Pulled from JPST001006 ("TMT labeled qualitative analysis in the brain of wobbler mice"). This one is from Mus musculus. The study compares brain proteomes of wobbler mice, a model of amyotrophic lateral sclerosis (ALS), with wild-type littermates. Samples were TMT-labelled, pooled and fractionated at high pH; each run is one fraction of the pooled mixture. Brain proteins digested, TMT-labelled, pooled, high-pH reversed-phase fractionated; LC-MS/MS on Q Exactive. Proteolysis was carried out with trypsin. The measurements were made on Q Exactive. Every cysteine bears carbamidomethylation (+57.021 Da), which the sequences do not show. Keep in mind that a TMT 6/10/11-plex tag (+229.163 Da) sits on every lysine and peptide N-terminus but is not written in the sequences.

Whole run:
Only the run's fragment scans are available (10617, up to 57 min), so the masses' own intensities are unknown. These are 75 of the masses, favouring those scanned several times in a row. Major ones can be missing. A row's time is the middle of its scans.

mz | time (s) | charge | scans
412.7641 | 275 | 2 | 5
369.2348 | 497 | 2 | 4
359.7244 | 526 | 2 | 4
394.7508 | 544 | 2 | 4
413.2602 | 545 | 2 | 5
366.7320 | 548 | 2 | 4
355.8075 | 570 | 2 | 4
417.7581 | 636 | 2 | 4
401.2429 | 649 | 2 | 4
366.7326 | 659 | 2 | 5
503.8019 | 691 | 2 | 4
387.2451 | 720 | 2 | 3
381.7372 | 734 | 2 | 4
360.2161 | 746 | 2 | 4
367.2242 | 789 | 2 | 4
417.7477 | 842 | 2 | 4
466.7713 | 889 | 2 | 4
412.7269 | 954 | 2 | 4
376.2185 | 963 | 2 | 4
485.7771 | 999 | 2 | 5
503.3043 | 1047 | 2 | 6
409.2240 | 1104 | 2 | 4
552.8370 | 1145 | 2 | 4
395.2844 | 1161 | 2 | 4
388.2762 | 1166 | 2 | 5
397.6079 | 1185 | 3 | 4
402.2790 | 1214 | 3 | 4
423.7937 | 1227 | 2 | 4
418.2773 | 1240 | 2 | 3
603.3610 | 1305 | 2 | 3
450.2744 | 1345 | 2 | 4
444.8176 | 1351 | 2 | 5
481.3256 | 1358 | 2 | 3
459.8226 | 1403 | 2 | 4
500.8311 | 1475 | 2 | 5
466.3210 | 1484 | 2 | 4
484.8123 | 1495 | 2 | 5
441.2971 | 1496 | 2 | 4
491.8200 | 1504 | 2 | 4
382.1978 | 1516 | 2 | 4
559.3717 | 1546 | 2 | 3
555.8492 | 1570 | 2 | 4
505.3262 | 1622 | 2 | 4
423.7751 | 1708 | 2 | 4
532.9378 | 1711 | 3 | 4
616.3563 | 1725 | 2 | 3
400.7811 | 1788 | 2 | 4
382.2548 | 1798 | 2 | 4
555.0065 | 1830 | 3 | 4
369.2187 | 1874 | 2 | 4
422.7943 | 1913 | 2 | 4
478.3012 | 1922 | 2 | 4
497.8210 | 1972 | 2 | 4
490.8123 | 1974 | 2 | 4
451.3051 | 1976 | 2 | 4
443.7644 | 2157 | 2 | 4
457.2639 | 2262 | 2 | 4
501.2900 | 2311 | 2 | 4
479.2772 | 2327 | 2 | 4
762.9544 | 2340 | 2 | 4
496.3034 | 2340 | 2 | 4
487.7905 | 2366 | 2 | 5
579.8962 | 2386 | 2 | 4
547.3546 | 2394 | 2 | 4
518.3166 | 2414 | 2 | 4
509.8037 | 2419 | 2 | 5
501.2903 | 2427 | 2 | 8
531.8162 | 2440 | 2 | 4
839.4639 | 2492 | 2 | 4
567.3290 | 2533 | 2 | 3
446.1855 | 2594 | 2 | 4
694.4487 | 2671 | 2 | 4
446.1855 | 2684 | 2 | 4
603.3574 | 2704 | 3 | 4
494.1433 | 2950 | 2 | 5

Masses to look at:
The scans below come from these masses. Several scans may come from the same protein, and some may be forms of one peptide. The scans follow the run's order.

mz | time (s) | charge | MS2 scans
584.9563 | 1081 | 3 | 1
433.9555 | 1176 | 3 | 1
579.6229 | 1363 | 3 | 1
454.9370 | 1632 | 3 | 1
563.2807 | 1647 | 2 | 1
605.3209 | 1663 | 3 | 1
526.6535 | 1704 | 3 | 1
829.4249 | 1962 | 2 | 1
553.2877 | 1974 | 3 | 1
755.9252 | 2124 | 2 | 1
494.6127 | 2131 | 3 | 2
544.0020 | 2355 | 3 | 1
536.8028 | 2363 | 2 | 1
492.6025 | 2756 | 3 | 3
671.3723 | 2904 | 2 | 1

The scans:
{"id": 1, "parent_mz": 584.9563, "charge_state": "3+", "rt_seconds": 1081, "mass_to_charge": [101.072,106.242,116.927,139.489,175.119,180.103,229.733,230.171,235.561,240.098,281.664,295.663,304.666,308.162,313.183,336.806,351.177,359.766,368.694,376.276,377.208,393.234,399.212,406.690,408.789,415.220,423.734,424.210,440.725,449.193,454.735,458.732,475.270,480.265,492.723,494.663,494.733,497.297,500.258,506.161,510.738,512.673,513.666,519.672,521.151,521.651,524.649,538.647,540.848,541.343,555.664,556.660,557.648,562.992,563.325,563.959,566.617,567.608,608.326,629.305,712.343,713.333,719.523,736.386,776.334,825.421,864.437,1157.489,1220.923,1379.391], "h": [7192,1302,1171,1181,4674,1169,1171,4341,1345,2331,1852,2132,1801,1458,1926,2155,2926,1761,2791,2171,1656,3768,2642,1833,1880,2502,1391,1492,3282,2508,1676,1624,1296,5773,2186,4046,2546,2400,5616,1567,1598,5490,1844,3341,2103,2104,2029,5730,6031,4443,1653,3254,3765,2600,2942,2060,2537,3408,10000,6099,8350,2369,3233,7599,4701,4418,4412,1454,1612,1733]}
Peak labels: 101.072 -> imm. Q, 175.119 -> y(1), 230.171 -> intact tag, 393.234 -> b(1), 399.212 -> y(3), 480.265 -> b(2), 500.258 -> y(4), 608.326 -> b(3), 629.305 -> y(5), 712.343 -> y(6)-CH4SO, 736.386 -> b(4), 776.334 -> y(6), 825.421 -> y(7)-CH4SO, 864.437 -> b(5)
Peptide call: YSQQQLM[+15.9949]ETSHR
Confidence: 0.99

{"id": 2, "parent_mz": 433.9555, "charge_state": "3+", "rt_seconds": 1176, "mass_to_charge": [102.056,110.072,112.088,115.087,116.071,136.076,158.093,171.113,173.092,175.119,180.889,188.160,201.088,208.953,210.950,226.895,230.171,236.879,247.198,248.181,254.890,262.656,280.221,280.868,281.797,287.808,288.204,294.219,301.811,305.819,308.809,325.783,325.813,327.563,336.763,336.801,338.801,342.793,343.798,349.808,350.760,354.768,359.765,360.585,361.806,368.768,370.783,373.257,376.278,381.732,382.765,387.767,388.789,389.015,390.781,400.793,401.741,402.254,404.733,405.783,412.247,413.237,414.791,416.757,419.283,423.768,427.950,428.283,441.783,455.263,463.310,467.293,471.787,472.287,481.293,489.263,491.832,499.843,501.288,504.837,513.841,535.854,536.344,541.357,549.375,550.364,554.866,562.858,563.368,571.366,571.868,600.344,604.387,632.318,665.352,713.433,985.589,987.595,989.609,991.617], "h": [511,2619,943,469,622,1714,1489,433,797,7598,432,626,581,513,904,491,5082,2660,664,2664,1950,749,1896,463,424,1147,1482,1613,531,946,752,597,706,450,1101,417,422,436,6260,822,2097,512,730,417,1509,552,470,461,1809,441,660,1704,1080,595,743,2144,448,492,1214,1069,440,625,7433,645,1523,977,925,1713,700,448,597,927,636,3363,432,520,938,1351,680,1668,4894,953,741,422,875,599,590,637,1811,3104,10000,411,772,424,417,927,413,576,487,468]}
Peak labels: 112.088 -> imm. R-NH3, 158.093 -> y(1)-NH3, 175.119 -> y(1), 230.171 -> intact tag, 294.219 -> b(1)++, 350.760 -> b(2)++, 405.783 -> b(3)-H2O++, 414.791 -> b(3)++, 427.950 -> p-H2O+++, 428.283 -> p-NH3+++, 455.263 -> y(4)-NH3, 463.310 -> b(4)++, 472.287 -> y(4), 504.837 -> b(5)-H2O++, 513.841 -> b(5)++, 554.866 -> b(6)-NH3++, 563.368 -> b(6)++, 600.344 -> y(5), 713.433 -> y(6)
Peptide call: KLQPTVR
Confidence: 0.98

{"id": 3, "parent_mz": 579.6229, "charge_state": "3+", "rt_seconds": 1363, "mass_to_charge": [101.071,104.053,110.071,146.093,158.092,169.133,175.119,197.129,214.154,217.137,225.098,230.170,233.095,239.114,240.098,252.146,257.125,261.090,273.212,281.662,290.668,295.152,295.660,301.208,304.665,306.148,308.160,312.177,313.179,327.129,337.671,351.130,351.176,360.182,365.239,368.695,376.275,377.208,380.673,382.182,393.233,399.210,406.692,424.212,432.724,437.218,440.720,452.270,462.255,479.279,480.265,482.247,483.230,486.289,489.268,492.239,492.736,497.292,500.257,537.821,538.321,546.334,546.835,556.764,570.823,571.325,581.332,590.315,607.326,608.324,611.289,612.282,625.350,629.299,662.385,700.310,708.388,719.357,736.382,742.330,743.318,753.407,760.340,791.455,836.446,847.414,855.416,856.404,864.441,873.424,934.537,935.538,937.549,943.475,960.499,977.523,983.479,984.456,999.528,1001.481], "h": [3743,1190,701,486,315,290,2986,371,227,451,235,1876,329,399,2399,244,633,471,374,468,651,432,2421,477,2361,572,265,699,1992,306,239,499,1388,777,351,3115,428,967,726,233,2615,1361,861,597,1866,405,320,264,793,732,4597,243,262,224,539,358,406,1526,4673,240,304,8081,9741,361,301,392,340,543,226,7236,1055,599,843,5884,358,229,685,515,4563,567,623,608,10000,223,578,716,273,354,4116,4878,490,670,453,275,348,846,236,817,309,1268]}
Relative to scan 1, this peptide measures about 16.00 Da lighter. The peaks in common include scan 1's b(2), b(3), b(4), b(5), y(1), y(3), y(4) and y(5). Shifted by that mass: scan 1's y(6) to 760.340.
Peak labels: 101.071 -> imm. Q, 104.053 -> imm. M, 110.071 -> imm. H, 158.092 -> y(1)-NH3, 175.119 -> y(1), 225.098 -> internal SH, 230.170 -> intact tag, 233.095 -> internal ME-CO, 257.125 -> internal QQ, 261.090 -> internal ME, 295.152 -> y(2)-NH3, 306.148 -> y(5)-H2O++, 312.177 -> y(2), 365.239 -> a(1), 380.673 -> y(6)++, 382.182 -> y(3)-NH3, 393.233 -> b(1), 399.210 -> y(3), 437.218 -> y(7)++, 452.270 -> a(2), 462.255 -> b(2)-H2O, 480.265 -> b(2), 482.247 -> y(4)-H2O, 483.230 -> y(4)-NH3, 492.239 -> y(8)-H2O++, 492.736 -> y(8)-NH3++, 500.257 -> y(4), 556.764 -> y(9)-NH3++, 590.315 -> b(3)-H2O, 608.324 -> b(3), 611.289 -> y(5)-H2O, 629.299 -> y(5), 708.388 -> a(4), 719.357 -> b(4)-NH3, 736.382 -> b(4), 742.330 -> y(6)-H2O, 743.318 -> y(6)-NH3, 760.340 -> y(6), 836.446 -> a(5), 847.414 -> b(5)-NH3, 855.416 -> y(7)-H2O, 856.404 -> y(7)-NH3, 864.441 -> b(5), 873.424 -> y(7), 960.499 -> b(6)-NH3, 977.523 -> b(6), 983.479 -> y(8)-H2O, 984.456 -> y(8)-NH3, 1001.481 -> y(8)
Peptide call: YSQQQLMETSHR
Confidence: 0.99

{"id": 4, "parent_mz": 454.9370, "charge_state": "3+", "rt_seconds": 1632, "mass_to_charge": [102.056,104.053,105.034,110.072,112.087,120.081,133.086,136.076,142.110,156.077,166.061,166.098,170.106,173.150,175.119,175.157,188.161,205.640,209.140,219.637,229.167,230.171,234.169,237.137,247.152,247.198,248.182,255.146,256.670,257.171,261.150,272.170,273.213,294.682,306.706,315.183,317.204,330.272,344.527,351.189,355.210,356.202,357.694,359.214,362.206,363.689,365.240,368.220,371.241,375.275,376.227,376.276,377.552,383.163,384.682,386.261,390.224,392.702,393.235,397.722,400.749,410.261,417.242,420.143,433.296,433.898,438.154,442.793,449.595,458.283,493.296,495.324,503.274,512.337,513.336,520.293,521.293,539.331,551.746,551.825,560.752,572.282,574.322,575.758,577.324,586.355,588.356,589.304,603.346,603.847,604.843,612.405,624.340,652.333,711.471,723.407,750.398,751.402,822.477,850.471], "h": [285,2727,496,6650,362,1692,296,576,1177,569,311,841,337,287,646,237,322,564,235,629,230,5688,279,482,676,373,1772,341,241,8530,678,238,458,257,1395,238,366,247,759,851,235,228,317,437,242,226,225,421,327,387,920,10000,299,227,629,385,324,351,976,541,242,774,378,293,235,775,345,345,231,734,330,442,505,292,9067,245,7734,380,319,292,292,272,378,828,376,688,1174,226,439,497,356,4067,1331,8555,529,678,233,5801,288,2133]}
Peak labels: 104.053 -> imm. M, 110.072 -> imm. H, 136.076 -> imm. Y, 209.140 -> internal VH-CO, 230.171 -> intact tag, 237.137 -> internal VH, 257.171 -> y(2)++, 306.706 -> y(3)++, 365.240 -> a(1), 376.276 -> y(1), 393.235 -> b(1), 493.296 -> a(2), 495.324 -> y(2)-H2O, 513.336 -> y(2), 521.293 -> b(2), 612.405 -> y(3), 624.340 -> a(3), 652.333 -> b(3), 711.471 -> y(4), 723.407 -> a(4), 751.402 -> b(4), 822.477 -> a(5), 850.471 -> b(5)
Peptide call: YQMVVHK
Confidence: 0.99

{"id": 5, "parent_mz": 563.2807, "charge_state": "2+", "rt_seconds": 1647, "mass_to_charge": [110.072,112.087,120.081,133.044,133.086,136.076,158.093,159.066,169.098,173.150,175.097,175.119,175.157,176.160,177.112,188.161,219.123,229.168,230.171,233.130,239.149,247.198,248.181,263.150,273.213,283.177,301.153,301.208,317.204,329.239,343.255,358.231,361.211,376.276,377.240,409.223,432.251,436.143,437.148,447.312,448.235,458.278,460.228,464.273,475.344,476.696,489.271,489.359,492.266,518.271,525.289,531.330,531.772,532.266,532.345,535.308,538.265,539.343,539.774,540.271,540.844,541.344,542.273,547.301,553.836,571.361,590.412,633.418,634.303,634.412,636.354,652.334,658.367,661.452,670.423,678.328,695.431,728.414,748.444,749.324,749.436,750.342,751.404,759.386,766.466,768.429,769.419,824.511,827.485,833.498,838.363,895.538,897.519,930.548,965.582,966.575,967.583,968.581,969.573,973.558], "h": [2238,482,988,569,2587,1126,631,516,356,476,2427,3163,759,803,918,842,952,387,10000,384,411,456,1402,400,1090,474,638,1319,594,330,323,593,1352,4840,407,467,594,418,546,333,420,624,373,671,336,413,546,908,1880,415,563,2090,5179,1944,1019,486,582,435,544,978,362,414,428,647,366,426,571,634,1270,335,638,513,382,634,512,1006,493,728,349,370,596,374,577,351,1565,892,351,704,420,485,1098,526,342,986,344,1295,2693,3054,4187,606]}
Peak labels: 112.087 -> imm. R-NH3, 120.081 -> imm. F, 133.044 -> imm. C(cam), 158.093 -> y(1)-NH3, 175.119 -> y(1), 230.171 -> intact tag, 377.240 -> b(1), 448.235 -> y(3), 464.273 -> a(2), 492.266 -> b(2), 634.303 -> y(5), 678.328 -> b(4), 749.324 -> y(6), 838.363 -> b(5)
Peptide call: FDGECLR
Confidence: 0.90

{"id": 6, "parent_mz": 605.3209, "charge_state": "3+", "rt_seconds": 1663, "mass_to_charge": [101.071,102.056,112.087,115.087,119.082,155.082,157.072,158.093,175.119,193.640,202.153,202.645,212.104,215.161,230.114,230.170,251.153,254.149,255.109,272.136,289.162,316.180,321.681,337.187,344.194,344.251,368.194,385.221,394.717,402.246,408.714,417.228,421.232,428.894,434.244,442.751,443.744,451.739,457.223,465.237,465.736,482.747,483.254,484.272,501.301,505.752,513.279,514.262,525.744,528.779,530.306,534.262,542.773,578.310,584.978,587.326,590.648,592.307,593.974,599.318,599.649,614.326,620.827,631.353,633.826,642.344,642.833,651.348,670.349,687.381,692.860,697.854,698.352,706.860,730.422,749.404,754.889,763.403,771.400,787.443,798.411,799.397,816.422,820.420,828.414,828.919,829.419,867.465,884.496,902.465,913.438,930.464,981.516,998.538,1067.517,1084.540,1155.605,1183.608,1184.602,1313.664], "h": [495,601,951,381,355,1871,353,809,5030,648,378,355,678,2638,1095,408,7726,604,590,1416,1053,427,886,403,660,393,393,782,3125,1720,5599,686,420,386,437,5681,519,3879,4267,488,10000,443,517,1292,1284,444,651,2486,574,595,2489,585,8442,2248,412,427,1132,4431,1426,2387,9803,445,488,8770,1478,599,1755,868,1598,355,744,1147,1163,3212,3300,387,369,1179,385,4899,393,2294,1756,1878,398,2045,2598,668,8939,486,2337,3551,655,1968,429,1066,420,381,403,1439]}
Peak labels: 101.071 -> imm. Q, 102.056 -> imm. E, 112.087 -> imm. R-NH3, 155.082 -> internal PG, 158.093 -> y(1)-NH3, 175.119 -> y(1), 193.640 -> b(1)++, 212.104 -> internal NP, 230.114 -> internal TQ, 230.170 -> intact tag, 251.153 -> b(2)++, 254.149 -> internal PGV, 272.136 -> y(2)-NH3, 289.162 -> y(2), 316.180 -> y(5)++, 344.194 -> b(3)++, 368.194 -> internal NPGV, 385.221 -> y(3)-NH3, 402.246 -> y(3), 408.714 -> b(4)++, 442.751 -> y(8)++, 457.223 -> b(5)-NH3++, 465.736 -> b(5)++, 483.254 -> internal PGVTQ, 484.272 -> b(2)-NH3, 501.301 -> b(2), 505.752 -> b(6)-NH3++, 513.279 -> y(4)-NH3, 514.262 -> b(6)++, 530.306 -> y(4), 534.262 -> b(7)-NH3++, 542.773 -> b(7)++, 592.307 -> b(8)++, 599.318 -> p-H2O+++, 599.649 -> p-NH3+++, 614.326 -> y(5)-NH3, 631.353 -> y(5), 633.826 -> b(9)-H2O++, 642.833 -> b(9)++, 670.349 -> b(3)-NH3, 687.381 -> b(3), 697.854 -> b(10)-H2O++, 698.352 -> b(10)-NH3++, 706.860 -> b(10)++, 730.422 -> y(6), 754.889 -> b(11)-NH3++, 763.403 -> b(11)++, 787.443 -> y(7), 798.411 -> b(4)-H2O, 799.397 -> b(4)-NH3, 816.422 -> b(4), 820.420 -> b(12)++, 867.465 -> y(8)-NH3, 884.496 -> y(8), 902.465 -> a(5), 913.438 -> b(5)-NH3, 930.464 -> b(5), 981.516 -> y(9)-NH3, 998.538 -> y(9), 1067.517 -> b(7)-NH3, 1084.540 -> b(7), 1155.605 -> a(8), 1183.608 -> b(8), 1184.602 -> b(8) 13C, 1313.664 -> y(11)
Peptide call: RDWENPGVTQLNR
Confidence: 0.99

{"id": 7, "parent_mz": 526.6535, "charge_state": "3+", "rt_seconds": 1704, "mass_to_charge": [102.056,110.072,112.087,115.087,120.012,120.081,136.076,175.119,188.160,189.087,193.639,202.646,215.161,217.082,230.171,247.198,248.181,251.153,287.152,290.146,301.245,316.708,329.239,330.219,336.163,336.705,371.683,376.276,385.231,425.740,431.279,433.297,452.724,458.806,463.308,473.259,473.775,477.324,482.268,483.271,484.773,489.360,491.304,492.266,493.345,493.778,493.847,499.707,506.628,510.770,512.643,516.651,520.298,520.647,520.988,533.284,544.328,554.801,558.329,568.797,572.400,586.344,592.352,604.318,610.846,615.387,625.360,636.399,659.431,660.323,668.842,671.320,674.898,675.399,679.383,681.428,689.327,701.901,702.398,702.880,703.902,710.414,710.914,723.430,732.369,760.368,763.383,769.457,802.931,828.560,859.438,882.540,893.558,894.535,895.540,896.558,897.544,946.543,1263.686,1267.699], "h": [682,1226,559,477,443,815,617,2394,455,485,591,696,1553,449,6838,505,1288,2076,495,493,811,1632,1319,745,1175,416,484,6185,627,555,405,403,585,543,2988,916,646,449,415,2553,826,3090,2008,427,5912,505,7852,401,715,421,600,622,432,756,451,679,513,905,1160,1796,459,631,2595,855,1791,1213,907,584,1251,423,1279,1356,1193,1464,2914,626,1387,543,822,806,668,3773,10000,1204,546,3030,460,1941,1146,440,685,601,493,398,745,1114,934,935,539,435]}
Peak labels: 102.056 -> imm. E, 112.087 -> imm. R-NH3, 120.081 -> imm. F, 230.171 -> intact tag, 301.245 -> a(1), 316.708 -> b(3)++, 329.239 -> b(1), 376.276 -> y(1), 385.231 -> b(5)-NH3++, 463.308 -> y(2), 473.775 -> y(7)++, 520.647 -> p-H2O+++, 558.329 -> b(8)++, 592.352 -> y(3), 615.387 -> b(3)-NH3, 625.360 -> y(9)++, 679.383 -> y(4), 769.457 -> b(5)-NH3, 882.540 -> b(6)-NH3, 946.543 -> y(7)
Peptide call: VFRPGLSESK
Confidence: 0.99

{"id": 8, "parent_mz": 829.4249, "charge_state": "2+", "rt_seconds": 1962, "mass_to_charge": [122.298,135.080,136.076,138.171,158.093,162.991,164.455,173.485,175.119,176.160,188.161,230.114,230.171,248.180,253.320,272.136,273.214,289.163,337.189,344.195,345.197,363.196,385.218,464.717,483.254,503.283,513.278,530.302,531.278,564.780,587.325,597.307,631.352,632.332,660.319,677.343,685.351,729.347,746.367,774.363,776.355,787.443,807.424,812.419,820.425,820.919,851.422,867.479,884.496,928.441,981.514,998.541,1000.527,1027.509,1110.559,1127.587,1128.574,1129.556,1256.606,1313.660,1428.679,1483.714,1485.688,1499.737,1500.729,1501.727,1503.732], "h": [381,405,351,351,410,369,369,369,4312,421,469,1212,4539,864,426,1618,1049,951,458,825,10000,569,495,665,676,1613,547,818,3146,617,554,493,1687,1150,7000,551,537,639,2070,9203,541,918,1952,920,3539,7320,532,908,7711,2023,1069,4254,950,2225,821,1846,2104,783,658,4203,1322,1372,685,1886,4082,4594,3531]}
Relative to scan 6, this peptide measures about 156.11 Da lighter. Shared peaks include scan 6's y(1), y(2), y(4), y(5), y(7), y(8), y(9) and y(11). Moved by the same mass: that scan's b(2) to 345.197 (b(1) here), b(3) to 531.278 (b(2) here), b(4) to 660.319 (b(3) here), b(5) to 774.363 (b(4) here), b(7) to 928.441 (b(6) here).
Peak labels: 158.093 -> y(1)-NH3, 175.119 -> y(1), 230.114 -> internal TQ, 230.171 -> intact tag, 272.136 -> y(2)-NH3, 289.163 -> y(2), 345.197 -> b(1), 385.218 -> y(3)-NH3, 483.254 -> internal PGVTQ, 503.283 -> a(2), 513.278 -> y(4)-NH3, 530.302 -> y(4), 531.278 -> b(2), 631.352 -> y(5), 632.332 -> a(3), 660.319 -> b(3), 746.367 -> a(4), 774.363 -> b(4), 787.443 -> y(7), 820.425 -> p-H2O++, 820.919 -> p-NH3++, 867.479 -> y(8)-NH3, 884.496 -> y(8), 928.441 -> b(6), 981.514 -> y(9)-NH3, 998.541 -> y(9), 1027.509 -> b(7), 1127.587 -> y(10), 1256.606 -> b(9), 1313.660 -> y(11)
Peptide call: DWENPGVTQLNR
Confidence: 0.99

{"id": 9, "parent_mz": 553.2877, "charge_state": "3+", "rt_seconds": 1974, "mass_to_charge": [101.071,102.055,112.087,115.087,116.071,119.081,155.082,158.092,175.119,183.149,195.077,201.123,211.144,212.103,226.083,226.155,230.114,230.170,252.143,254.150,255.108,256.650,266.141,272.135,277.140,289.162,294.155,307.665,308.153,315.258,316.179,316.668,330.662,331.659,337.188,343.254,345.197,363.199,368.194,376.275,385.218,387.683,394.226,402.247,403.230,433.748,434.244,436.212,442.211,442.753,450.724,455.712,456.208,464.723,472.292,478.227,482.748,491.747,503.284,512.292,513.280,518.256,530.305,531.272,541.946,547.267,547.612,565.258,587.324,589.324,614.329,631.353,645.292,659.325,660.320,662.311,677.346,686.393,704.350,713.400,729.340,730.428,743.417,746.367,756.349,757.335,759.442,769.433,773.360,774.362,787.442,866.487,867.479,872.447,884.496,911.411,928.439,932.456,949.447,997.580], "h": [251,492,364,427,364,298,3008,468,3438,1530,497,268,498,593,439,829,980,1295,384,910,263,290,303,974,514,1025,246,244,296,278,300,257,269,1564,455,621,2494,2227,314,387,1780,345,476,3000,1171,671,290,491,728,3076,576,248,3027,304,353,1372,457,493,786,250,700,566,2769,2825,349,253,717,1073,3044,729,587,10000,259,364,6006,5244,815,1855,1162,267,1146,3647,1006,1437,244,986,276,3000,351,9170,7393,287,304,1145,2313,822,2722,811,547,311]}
Same neutral mass as scan 8, in a different charge state and at about the same time. The peaks in common include scan 8's b(4), b(6), y(1), y(2), y(4), y(5), y(7) and y(8).
Peak labels: 101.071 -> imm. Q, 102.055 -> imm. E, 112.087 -> imm. R-NH3, 155.082 -> internal PG, 158.092 -> y(1)-NH3, 175.119 -> y(1), 201.123 -> internal VT, 212.103 -> internal NP, 230.114 -> internal TQ, 230.170 -> intact tag, 254.150 -> internal PGV, 272.135 -> y(2)-NH3, 289.162 -> y(2), 307.665 -> y(5)-NH3++, 316.179 -> y(5)++, 345.197 -> b(1), 368.194 -> internal NPGV, 385.218 -> y(3)-NH3, 394.226 -> y(7)++, 402.247 -> y(3), 433.748 -> y(8)-H2O++, 442.753 -> y(8)++, 503.284 -> a(2), 512.292 -> y(4)-H2O, 513.280 -> y(4)-NH3, 530.305 -> y(4), 531.272 -> b(2), 547.612 -> p-NH3+++, 614.329 -> y(5)-NH3, 631.353 -> y(5), 660.320 -> b(3), 713.400 -> y(6)-NH3, 730.428 -> y(6), 746.367 -> a(4), 756.349 -> b(4)-H2O, 757.335 -> b(4)-NH3, 769.433 -> y(7)-H2O, 774.362 -> b(4), 787.442 -> y(7), 866.487 -> y(8)-H2O, 884.496 -> y(8), 911.411 -> b(6)-NH3, 928.439 -> b(6)
Peptide call: DWENPGVTQLNR
Confidence: 0.99
Probable second peptide in the scan: LMDDLDR, charge 2, m/z 553.79; its peaks: 403.230 -> y(3), 518.256 -> y(4), 589.324 -> b(3), 704.350 -> b(4), 932.456 -> b(6)

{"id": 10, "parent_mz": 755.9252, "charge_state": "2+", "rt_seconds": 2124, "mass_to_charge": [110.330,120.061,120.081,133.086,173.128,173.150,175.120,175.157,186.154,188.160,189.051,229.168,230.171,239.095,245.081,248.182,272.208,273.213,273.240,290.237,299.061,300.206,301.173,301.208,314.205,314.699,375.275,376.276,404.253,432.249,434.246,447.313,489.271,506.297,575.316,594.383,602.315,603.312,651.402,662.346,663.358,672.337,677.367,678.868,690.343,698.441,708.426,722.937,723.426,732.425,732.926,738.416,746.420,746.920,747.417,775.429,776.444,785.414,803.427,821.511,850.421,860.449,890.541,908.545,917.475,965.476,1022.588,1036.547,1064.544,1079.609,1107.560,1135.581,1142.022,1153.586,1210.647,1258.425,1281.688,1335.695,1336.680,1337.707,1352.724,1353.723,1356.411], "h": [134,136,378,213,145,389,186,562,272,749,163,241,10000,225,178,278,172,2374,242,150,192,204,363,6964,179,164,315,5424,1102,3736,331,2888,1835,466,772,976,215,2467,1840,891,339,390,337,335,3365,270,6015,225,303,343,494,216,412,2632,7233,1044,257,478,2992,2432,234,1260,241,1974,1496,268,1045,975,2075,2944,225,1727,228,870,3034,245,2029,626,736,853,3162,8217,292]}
Peak labels: 120.081 -> imm. F, 230.171 -> intact tag, 273.213 -> a(1), 301.208 -> b(1), 376.276 -> y(1), 404.253 -> a(2), 432.249 -> b(2), 447.313 -> y(2), 489.271 -> b(3), 575.316 -> a(4), 594.383 -> y(3), 603.312 -> b(4), 651.402 -> y(4), 662.346 -> a(5), 672.337 -> b(5)-H2O, 690.343 -> b(5), 708.426 -> y(5), 746.920 -> p-H2O++, 747.417 -> p-NH3++, 785.414 -> b(6)-H2O, 803.427 -> b(6), 821.511 -> y(6), 860.449 -> b(7), 890.541 -> y(7)-H2O, 908.545 -> y(7), 917.475 -> b(8), 1022.588 -> y(8), 1036.547 -> a(9), 1064.544 -> b(9), 1079.609 -> y(9), 1135.581 -> b(10), 1210.647 -> y(10)
Peptide call: AMGNSLGGFAK
Confidence: 0.99

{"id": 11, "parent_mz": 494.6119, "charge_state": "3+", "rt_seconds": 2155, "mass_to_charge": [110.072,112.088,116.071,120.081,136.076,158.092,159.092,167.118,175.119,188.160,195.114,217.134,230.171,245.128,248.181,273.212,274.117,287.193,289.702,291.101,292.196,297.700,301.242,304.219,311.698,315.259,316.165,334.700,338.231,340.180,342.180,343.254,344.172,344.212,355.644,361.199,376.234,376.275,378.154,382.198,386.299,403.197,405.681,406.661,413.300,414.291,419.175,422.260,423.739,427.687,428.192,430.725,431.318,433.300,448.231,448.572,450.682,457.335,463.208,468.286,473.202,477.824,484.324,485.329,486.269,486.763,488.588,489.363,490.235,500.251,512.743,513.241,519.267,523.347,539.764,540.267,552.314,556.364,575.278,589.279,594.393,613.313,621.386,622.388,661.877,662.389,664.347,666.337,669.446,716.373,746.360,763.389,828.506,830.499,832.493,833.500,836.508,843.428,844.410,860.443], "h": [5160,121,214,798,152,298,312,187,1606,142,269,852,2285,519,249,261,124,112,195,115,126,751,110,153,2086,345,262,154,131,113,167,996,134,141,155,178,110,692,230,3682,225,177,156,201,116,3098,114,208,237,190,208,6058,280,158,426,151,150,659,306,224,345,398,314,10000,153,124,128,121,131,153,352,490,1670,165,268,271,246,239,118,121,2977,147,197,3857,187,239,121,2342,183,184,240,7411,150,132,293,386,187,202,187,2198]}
Peak labels: 110.072 -> imm. H, 112.088 -> imm. R-NH3, 120.081 -> imm. F, 158.092 -> y(1)-NH3, 159.092 -> imm. W, 167.118 -> internal PP-CO, 175.119 -> y(1), 195.114 -> internal PP, 217.134 -> internal PF-CO, 230.171 -> intact tag, 245.128 -> internal PF, 274.117 -> internal SW, 311.698 -> b(4)++, 315.259 -> a(1), 316.165 -> internal PFA, 342.180 -> internal PPF, 343.254 -> b(1), 344.172 -> y(2)-NH3, 361.199 -> y(2), 382.198 -> y(6)++, 386.299 -> a(2), 403.197 -> internal PFAS, 414.291 -> b(2), 430.725 -> y(7)++, 448.231 -> y(3), 457.335 -> a(3), 485.329 -> b(3), 500.251 -> internal PPFAS, 519.267 -> y(4), 552.314 -> b(9)-H2O++, 589.279 -> internal PFASW, 594.393 -> a(4), 622.388 -> b(4), 666.337 -> y(5), 746.360 -> y(6)-NH3, 763.389 -> y(6), 860.443 -> y(7)
Peptide call: LAAHPPFASWR
Confidence: 0.99

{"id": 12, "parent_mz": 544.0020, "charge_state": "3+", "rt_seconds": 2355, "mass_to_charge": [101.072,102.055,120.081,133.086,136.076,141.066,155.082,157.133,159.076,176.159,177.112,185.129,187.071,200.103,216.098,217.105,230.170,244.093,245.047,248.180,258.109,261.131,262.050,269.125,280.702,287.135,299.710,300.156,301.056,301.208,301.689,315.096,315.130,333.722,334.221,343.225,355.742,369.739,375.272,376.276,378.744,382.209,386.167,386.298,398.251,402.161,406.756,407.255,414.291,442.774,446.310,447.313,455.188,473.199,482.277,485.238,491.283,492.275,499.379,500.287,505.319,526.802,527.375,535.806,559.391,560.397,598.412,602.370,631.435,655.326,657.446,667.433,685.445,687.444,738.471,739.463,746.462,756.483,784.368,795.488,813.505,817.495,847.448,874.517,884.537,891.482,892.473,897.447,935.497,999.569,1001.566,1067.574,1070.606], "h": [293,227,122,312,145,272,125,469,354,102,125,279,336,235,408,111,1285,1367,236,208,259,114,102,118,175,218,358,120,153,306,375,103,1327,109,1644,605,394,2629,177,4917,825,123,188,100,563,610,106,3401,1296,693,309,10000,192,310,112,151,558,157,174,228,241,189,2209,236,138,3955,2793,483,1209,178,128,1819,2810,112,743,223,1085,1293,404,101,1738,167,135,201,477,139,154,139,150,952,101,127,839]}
Peak labels: 141.066 -> internal AS-H2O, 157.133 -> internal IA-CO, 159.076 -> internal AS, 185.129 -> internal IA, 187.071 -> internal AD, 200.103 -> internal AGA, 216.098 -> internal SAG, 230.170 -> intact tag, 244.093 -> internal GAD, 258.109 -> internal ADA, 280.702 -> y(3)++, 287.135 -> internal ASAG, 300.156 -> internal DAL, 301.208 -> b(1), 315.130 -> internal AGAD, 376.276 -> y(1), 386.298 -> a(2), 414.291 -> b(2), 447.313 -> y(2), 499.379 -> a(3), 527.375 -> b(3), 560.397 -> y(3), 598.412 -> b(4), 631.435 -> y(4), 657.446 -> a(5), 667.433 -> b(5)-H2O, 685.445 -> b(5), 738.471 -> b(6)-H2O, 746.462 -> y(5), 756.483 -> b(6), 795.488 -> b(7)-H2O, 813.505 -> b(7), 817.495 -> y(6), 874.517 -> y(7), 884.537 -> b(8), 999.569 -> b(9), 1070.606 -> b(10)
Peptide call: ALIASAGADALAK
Confidence: 0.99

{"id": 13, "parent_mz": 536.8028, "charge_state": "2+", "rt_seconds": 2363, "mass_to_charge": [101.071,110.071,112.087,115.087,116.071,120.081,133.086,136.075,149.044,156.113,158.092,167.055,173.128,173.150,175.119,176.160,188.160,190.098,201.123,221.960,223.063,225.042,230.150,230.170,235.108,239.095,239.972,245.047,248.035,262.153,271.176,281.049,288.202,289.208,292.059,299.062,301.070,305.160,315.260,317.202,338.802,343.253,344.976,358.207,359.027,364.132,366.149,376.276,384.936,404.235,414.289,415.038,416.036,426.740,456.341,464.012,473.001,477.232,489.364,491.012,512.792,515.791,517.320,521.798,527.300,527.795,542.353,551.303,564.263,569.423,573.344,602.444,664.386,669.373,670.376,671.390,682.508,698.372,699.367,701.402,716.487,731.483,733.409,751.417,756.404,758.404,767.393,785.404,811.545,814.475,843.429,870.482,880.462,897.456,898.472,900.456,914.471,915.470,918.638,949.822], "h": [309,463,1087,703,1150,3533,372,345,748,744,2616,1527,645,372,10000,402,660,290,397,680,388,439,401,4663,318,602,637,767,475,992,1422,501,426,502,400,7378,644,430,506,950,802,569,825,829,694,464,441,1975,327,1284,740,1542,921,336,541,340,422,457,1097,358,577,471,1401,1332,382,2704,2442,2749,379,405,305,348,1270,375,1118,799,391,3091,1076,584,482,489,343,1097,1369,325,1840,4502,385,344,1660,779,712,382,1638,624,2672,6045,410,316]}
Peak labels: 112.087 -> imm. R-NH3, 120.081 -> imm. F, 158.092 -> y(1)-NH3, 175.119 -> y(1), 230.170 -> intact tag, 271.176 -> y(2)-NH3, 288.202 -> y(2), 289.208 -> a(1), 317.202 -> b(1), 358.207 -> y(3)-NH3, 404.235 -> b(2), 527.795 -> p-H2O++, 551.303 -> b(3), 669.373 -> y(5), 670.376 -> a(4), 698.372 -> b(4), 756.404 -> y(6), 767.393 -> b(5)-H2O, 785.404 -> b(5)
Peptide call: SSFFSLR
Confidence: 0.90

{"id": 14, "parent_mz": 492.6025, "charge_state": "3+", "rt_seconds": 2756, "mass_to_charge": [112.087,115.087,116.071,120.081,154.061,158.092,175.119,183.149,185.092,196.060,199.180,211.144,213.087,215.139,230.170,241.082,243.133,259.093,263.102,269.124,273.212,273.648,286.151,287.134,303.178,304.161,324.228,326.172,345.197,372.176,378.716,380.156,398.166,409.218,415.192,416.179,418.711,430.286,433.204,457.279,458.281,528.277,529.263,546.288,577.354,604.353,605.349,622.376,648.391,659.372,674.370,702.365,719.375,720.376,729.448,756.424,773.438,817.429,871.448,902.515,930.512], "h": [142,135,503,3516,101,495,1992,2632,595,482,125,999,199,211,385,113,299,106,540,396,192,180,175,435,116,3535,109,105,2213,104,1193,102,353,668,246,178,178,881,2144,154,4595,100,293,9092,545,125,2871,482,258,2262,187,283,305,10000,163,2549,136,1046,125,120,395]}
Peak labels: 112.087 -> imm. R-NH3, 120.081 -> imm. F, 158.092 -> y(1)-NH3, 175.119 -> y(1), 183.149 -> internal PI-CO, 185.092 -> internal DP-CO, 211.144 -> internal PI, 213.087 -> internal DP, 215.139 -> internal IE-CO, 230.170 -> intact tag, 241.082 -> internal EE-H2O, 243.133 -> internal IE, 259.093 -> internal EE, 263.102 -> internal FD, 273.648 -> y(4)++, 286.151 -> y(2)-H2O, 287.134 -> y(2)-NH3, 304.161 -> y(2), 324.228 -> internal PII, 326.172 -> internal DPI, 345.197 -> b(1), 372.176 -> internal IEE, 378.716 -> y(6)++, 415.192 -> y(3)-H2O, 416.179 -> y(3)-NH3, 430.286 -> a(2), 433.204 -> y(3), 458.281 -> b(2), 528.277 -> y(4)-H2O, 529.263 -> y(4)-NH3, 546.288 -> y(4), 577.354 -> a(3), 605.349 -> b(3), 659.372 -> y(5), 702.365 -> b(4)-H2O, 720.376 -> b(4), 756.424 -> y(6), 817.429 -> b(5), 871.448 -> y(7), 902.515 -> a(6), 930.512 -> b(6)
Peptide call: DLFDPIIEER
Confidence: 0.99

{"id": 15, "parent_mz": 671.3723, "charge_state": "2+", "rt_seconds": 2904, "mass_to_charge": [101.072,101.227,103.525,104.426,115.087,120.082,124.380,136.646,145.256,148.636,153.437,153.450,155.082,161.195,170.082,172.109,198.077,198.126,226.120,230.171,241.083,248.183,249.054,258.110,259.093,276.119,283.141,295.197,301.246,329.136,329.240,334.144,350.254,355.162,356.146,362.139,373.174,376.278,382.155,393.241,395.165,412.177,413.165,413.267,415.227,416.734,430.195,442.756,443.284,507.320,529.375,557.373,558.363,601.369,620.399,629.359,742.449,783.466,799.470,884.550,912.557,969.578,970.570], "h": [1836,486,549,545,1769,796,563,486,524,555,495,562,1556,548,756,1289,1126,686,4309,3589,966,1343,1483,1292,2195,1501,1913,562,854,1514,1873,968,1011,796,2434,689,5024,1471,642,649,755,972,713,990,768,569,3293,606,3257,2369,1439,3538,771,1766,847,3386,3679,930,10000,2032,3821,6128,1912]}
Peak labels: 101.072 -> imm. Q, 155.082 -> internal GP, 198.126 -> internal PQ-CO, 226.120 -> internal PQ, 230.171 -> intact tag, 258.110 -> y(2)-H2O, 259.093 -> y(2)-NH3, 276.119 -> y(2), 283.141 -> internal GPQ, 301.246 -> a(1), 329.240 -> b(1), 355.162 -> y(3)-H2O, 356.146 -> y(3)-NH3, 373.174 -> y(3), 413.165 -> y(4)-NH3, 430.195 -> y(4), 443.284 -> b(2), 601.369 -> a(3), 629.359 -> b(3), 742.449 -> b(4), 799.470 -> b(5), 912.557 -> b(6), 969.578 -> b(7)
Peptide call: VNWLGLGPQE
Confidence: 0.99

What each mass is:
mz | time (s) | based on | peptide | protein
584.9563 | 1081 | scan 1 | YSQQQLM[+15.9949]ETSHR | lacZ
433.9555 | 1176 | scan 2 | KLQPTVR | Mapk10 (or a close relative)
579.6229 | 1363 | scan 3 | YSQQQLMETSHR | lacZ
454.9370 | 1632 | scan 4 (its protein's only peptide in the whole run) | YQMVVHK | Ate1 (rests on one peptide)
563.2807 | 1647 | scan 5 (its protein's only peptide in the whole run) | FDGECLR | Tmeff2 (rests on one peptide)
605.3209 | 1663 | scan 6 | RDWENPGVTQLNR | lacZ
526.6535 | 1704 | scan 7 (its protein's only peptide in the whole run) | VFRPGLSESK | Hspa13 (rests on one peptide)
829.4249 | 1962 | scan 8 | DWENPGVTQLNR | lacZ
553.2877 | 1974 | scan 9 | DWENPGVTQLNR | lacZ
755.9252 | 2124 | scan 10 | AMGNSLGGFAK | lacZ
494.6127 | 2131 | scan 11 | LAAHPPFASWR | lacZ
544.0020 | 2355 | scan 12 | ALIASAGADALAK | Strn4
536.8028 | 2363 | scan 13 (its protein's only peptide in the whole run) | SSFFSLR | Dgkg (rests on one peptide)
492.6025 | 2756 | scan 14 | DLFDPIIEER | Ckb
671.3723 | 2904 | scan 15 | VNWLGLGPQE | lacZ

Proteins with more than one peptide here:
- Scans 1, 3, 6, 8, 9, 10, 11 and 15: 6 peptides of Beta-galactosidase (lacZ, P00722, Escherichia coli). These scans cover residues 15-38, 542-552, 896-905 and 963-974 of its 1024 residues.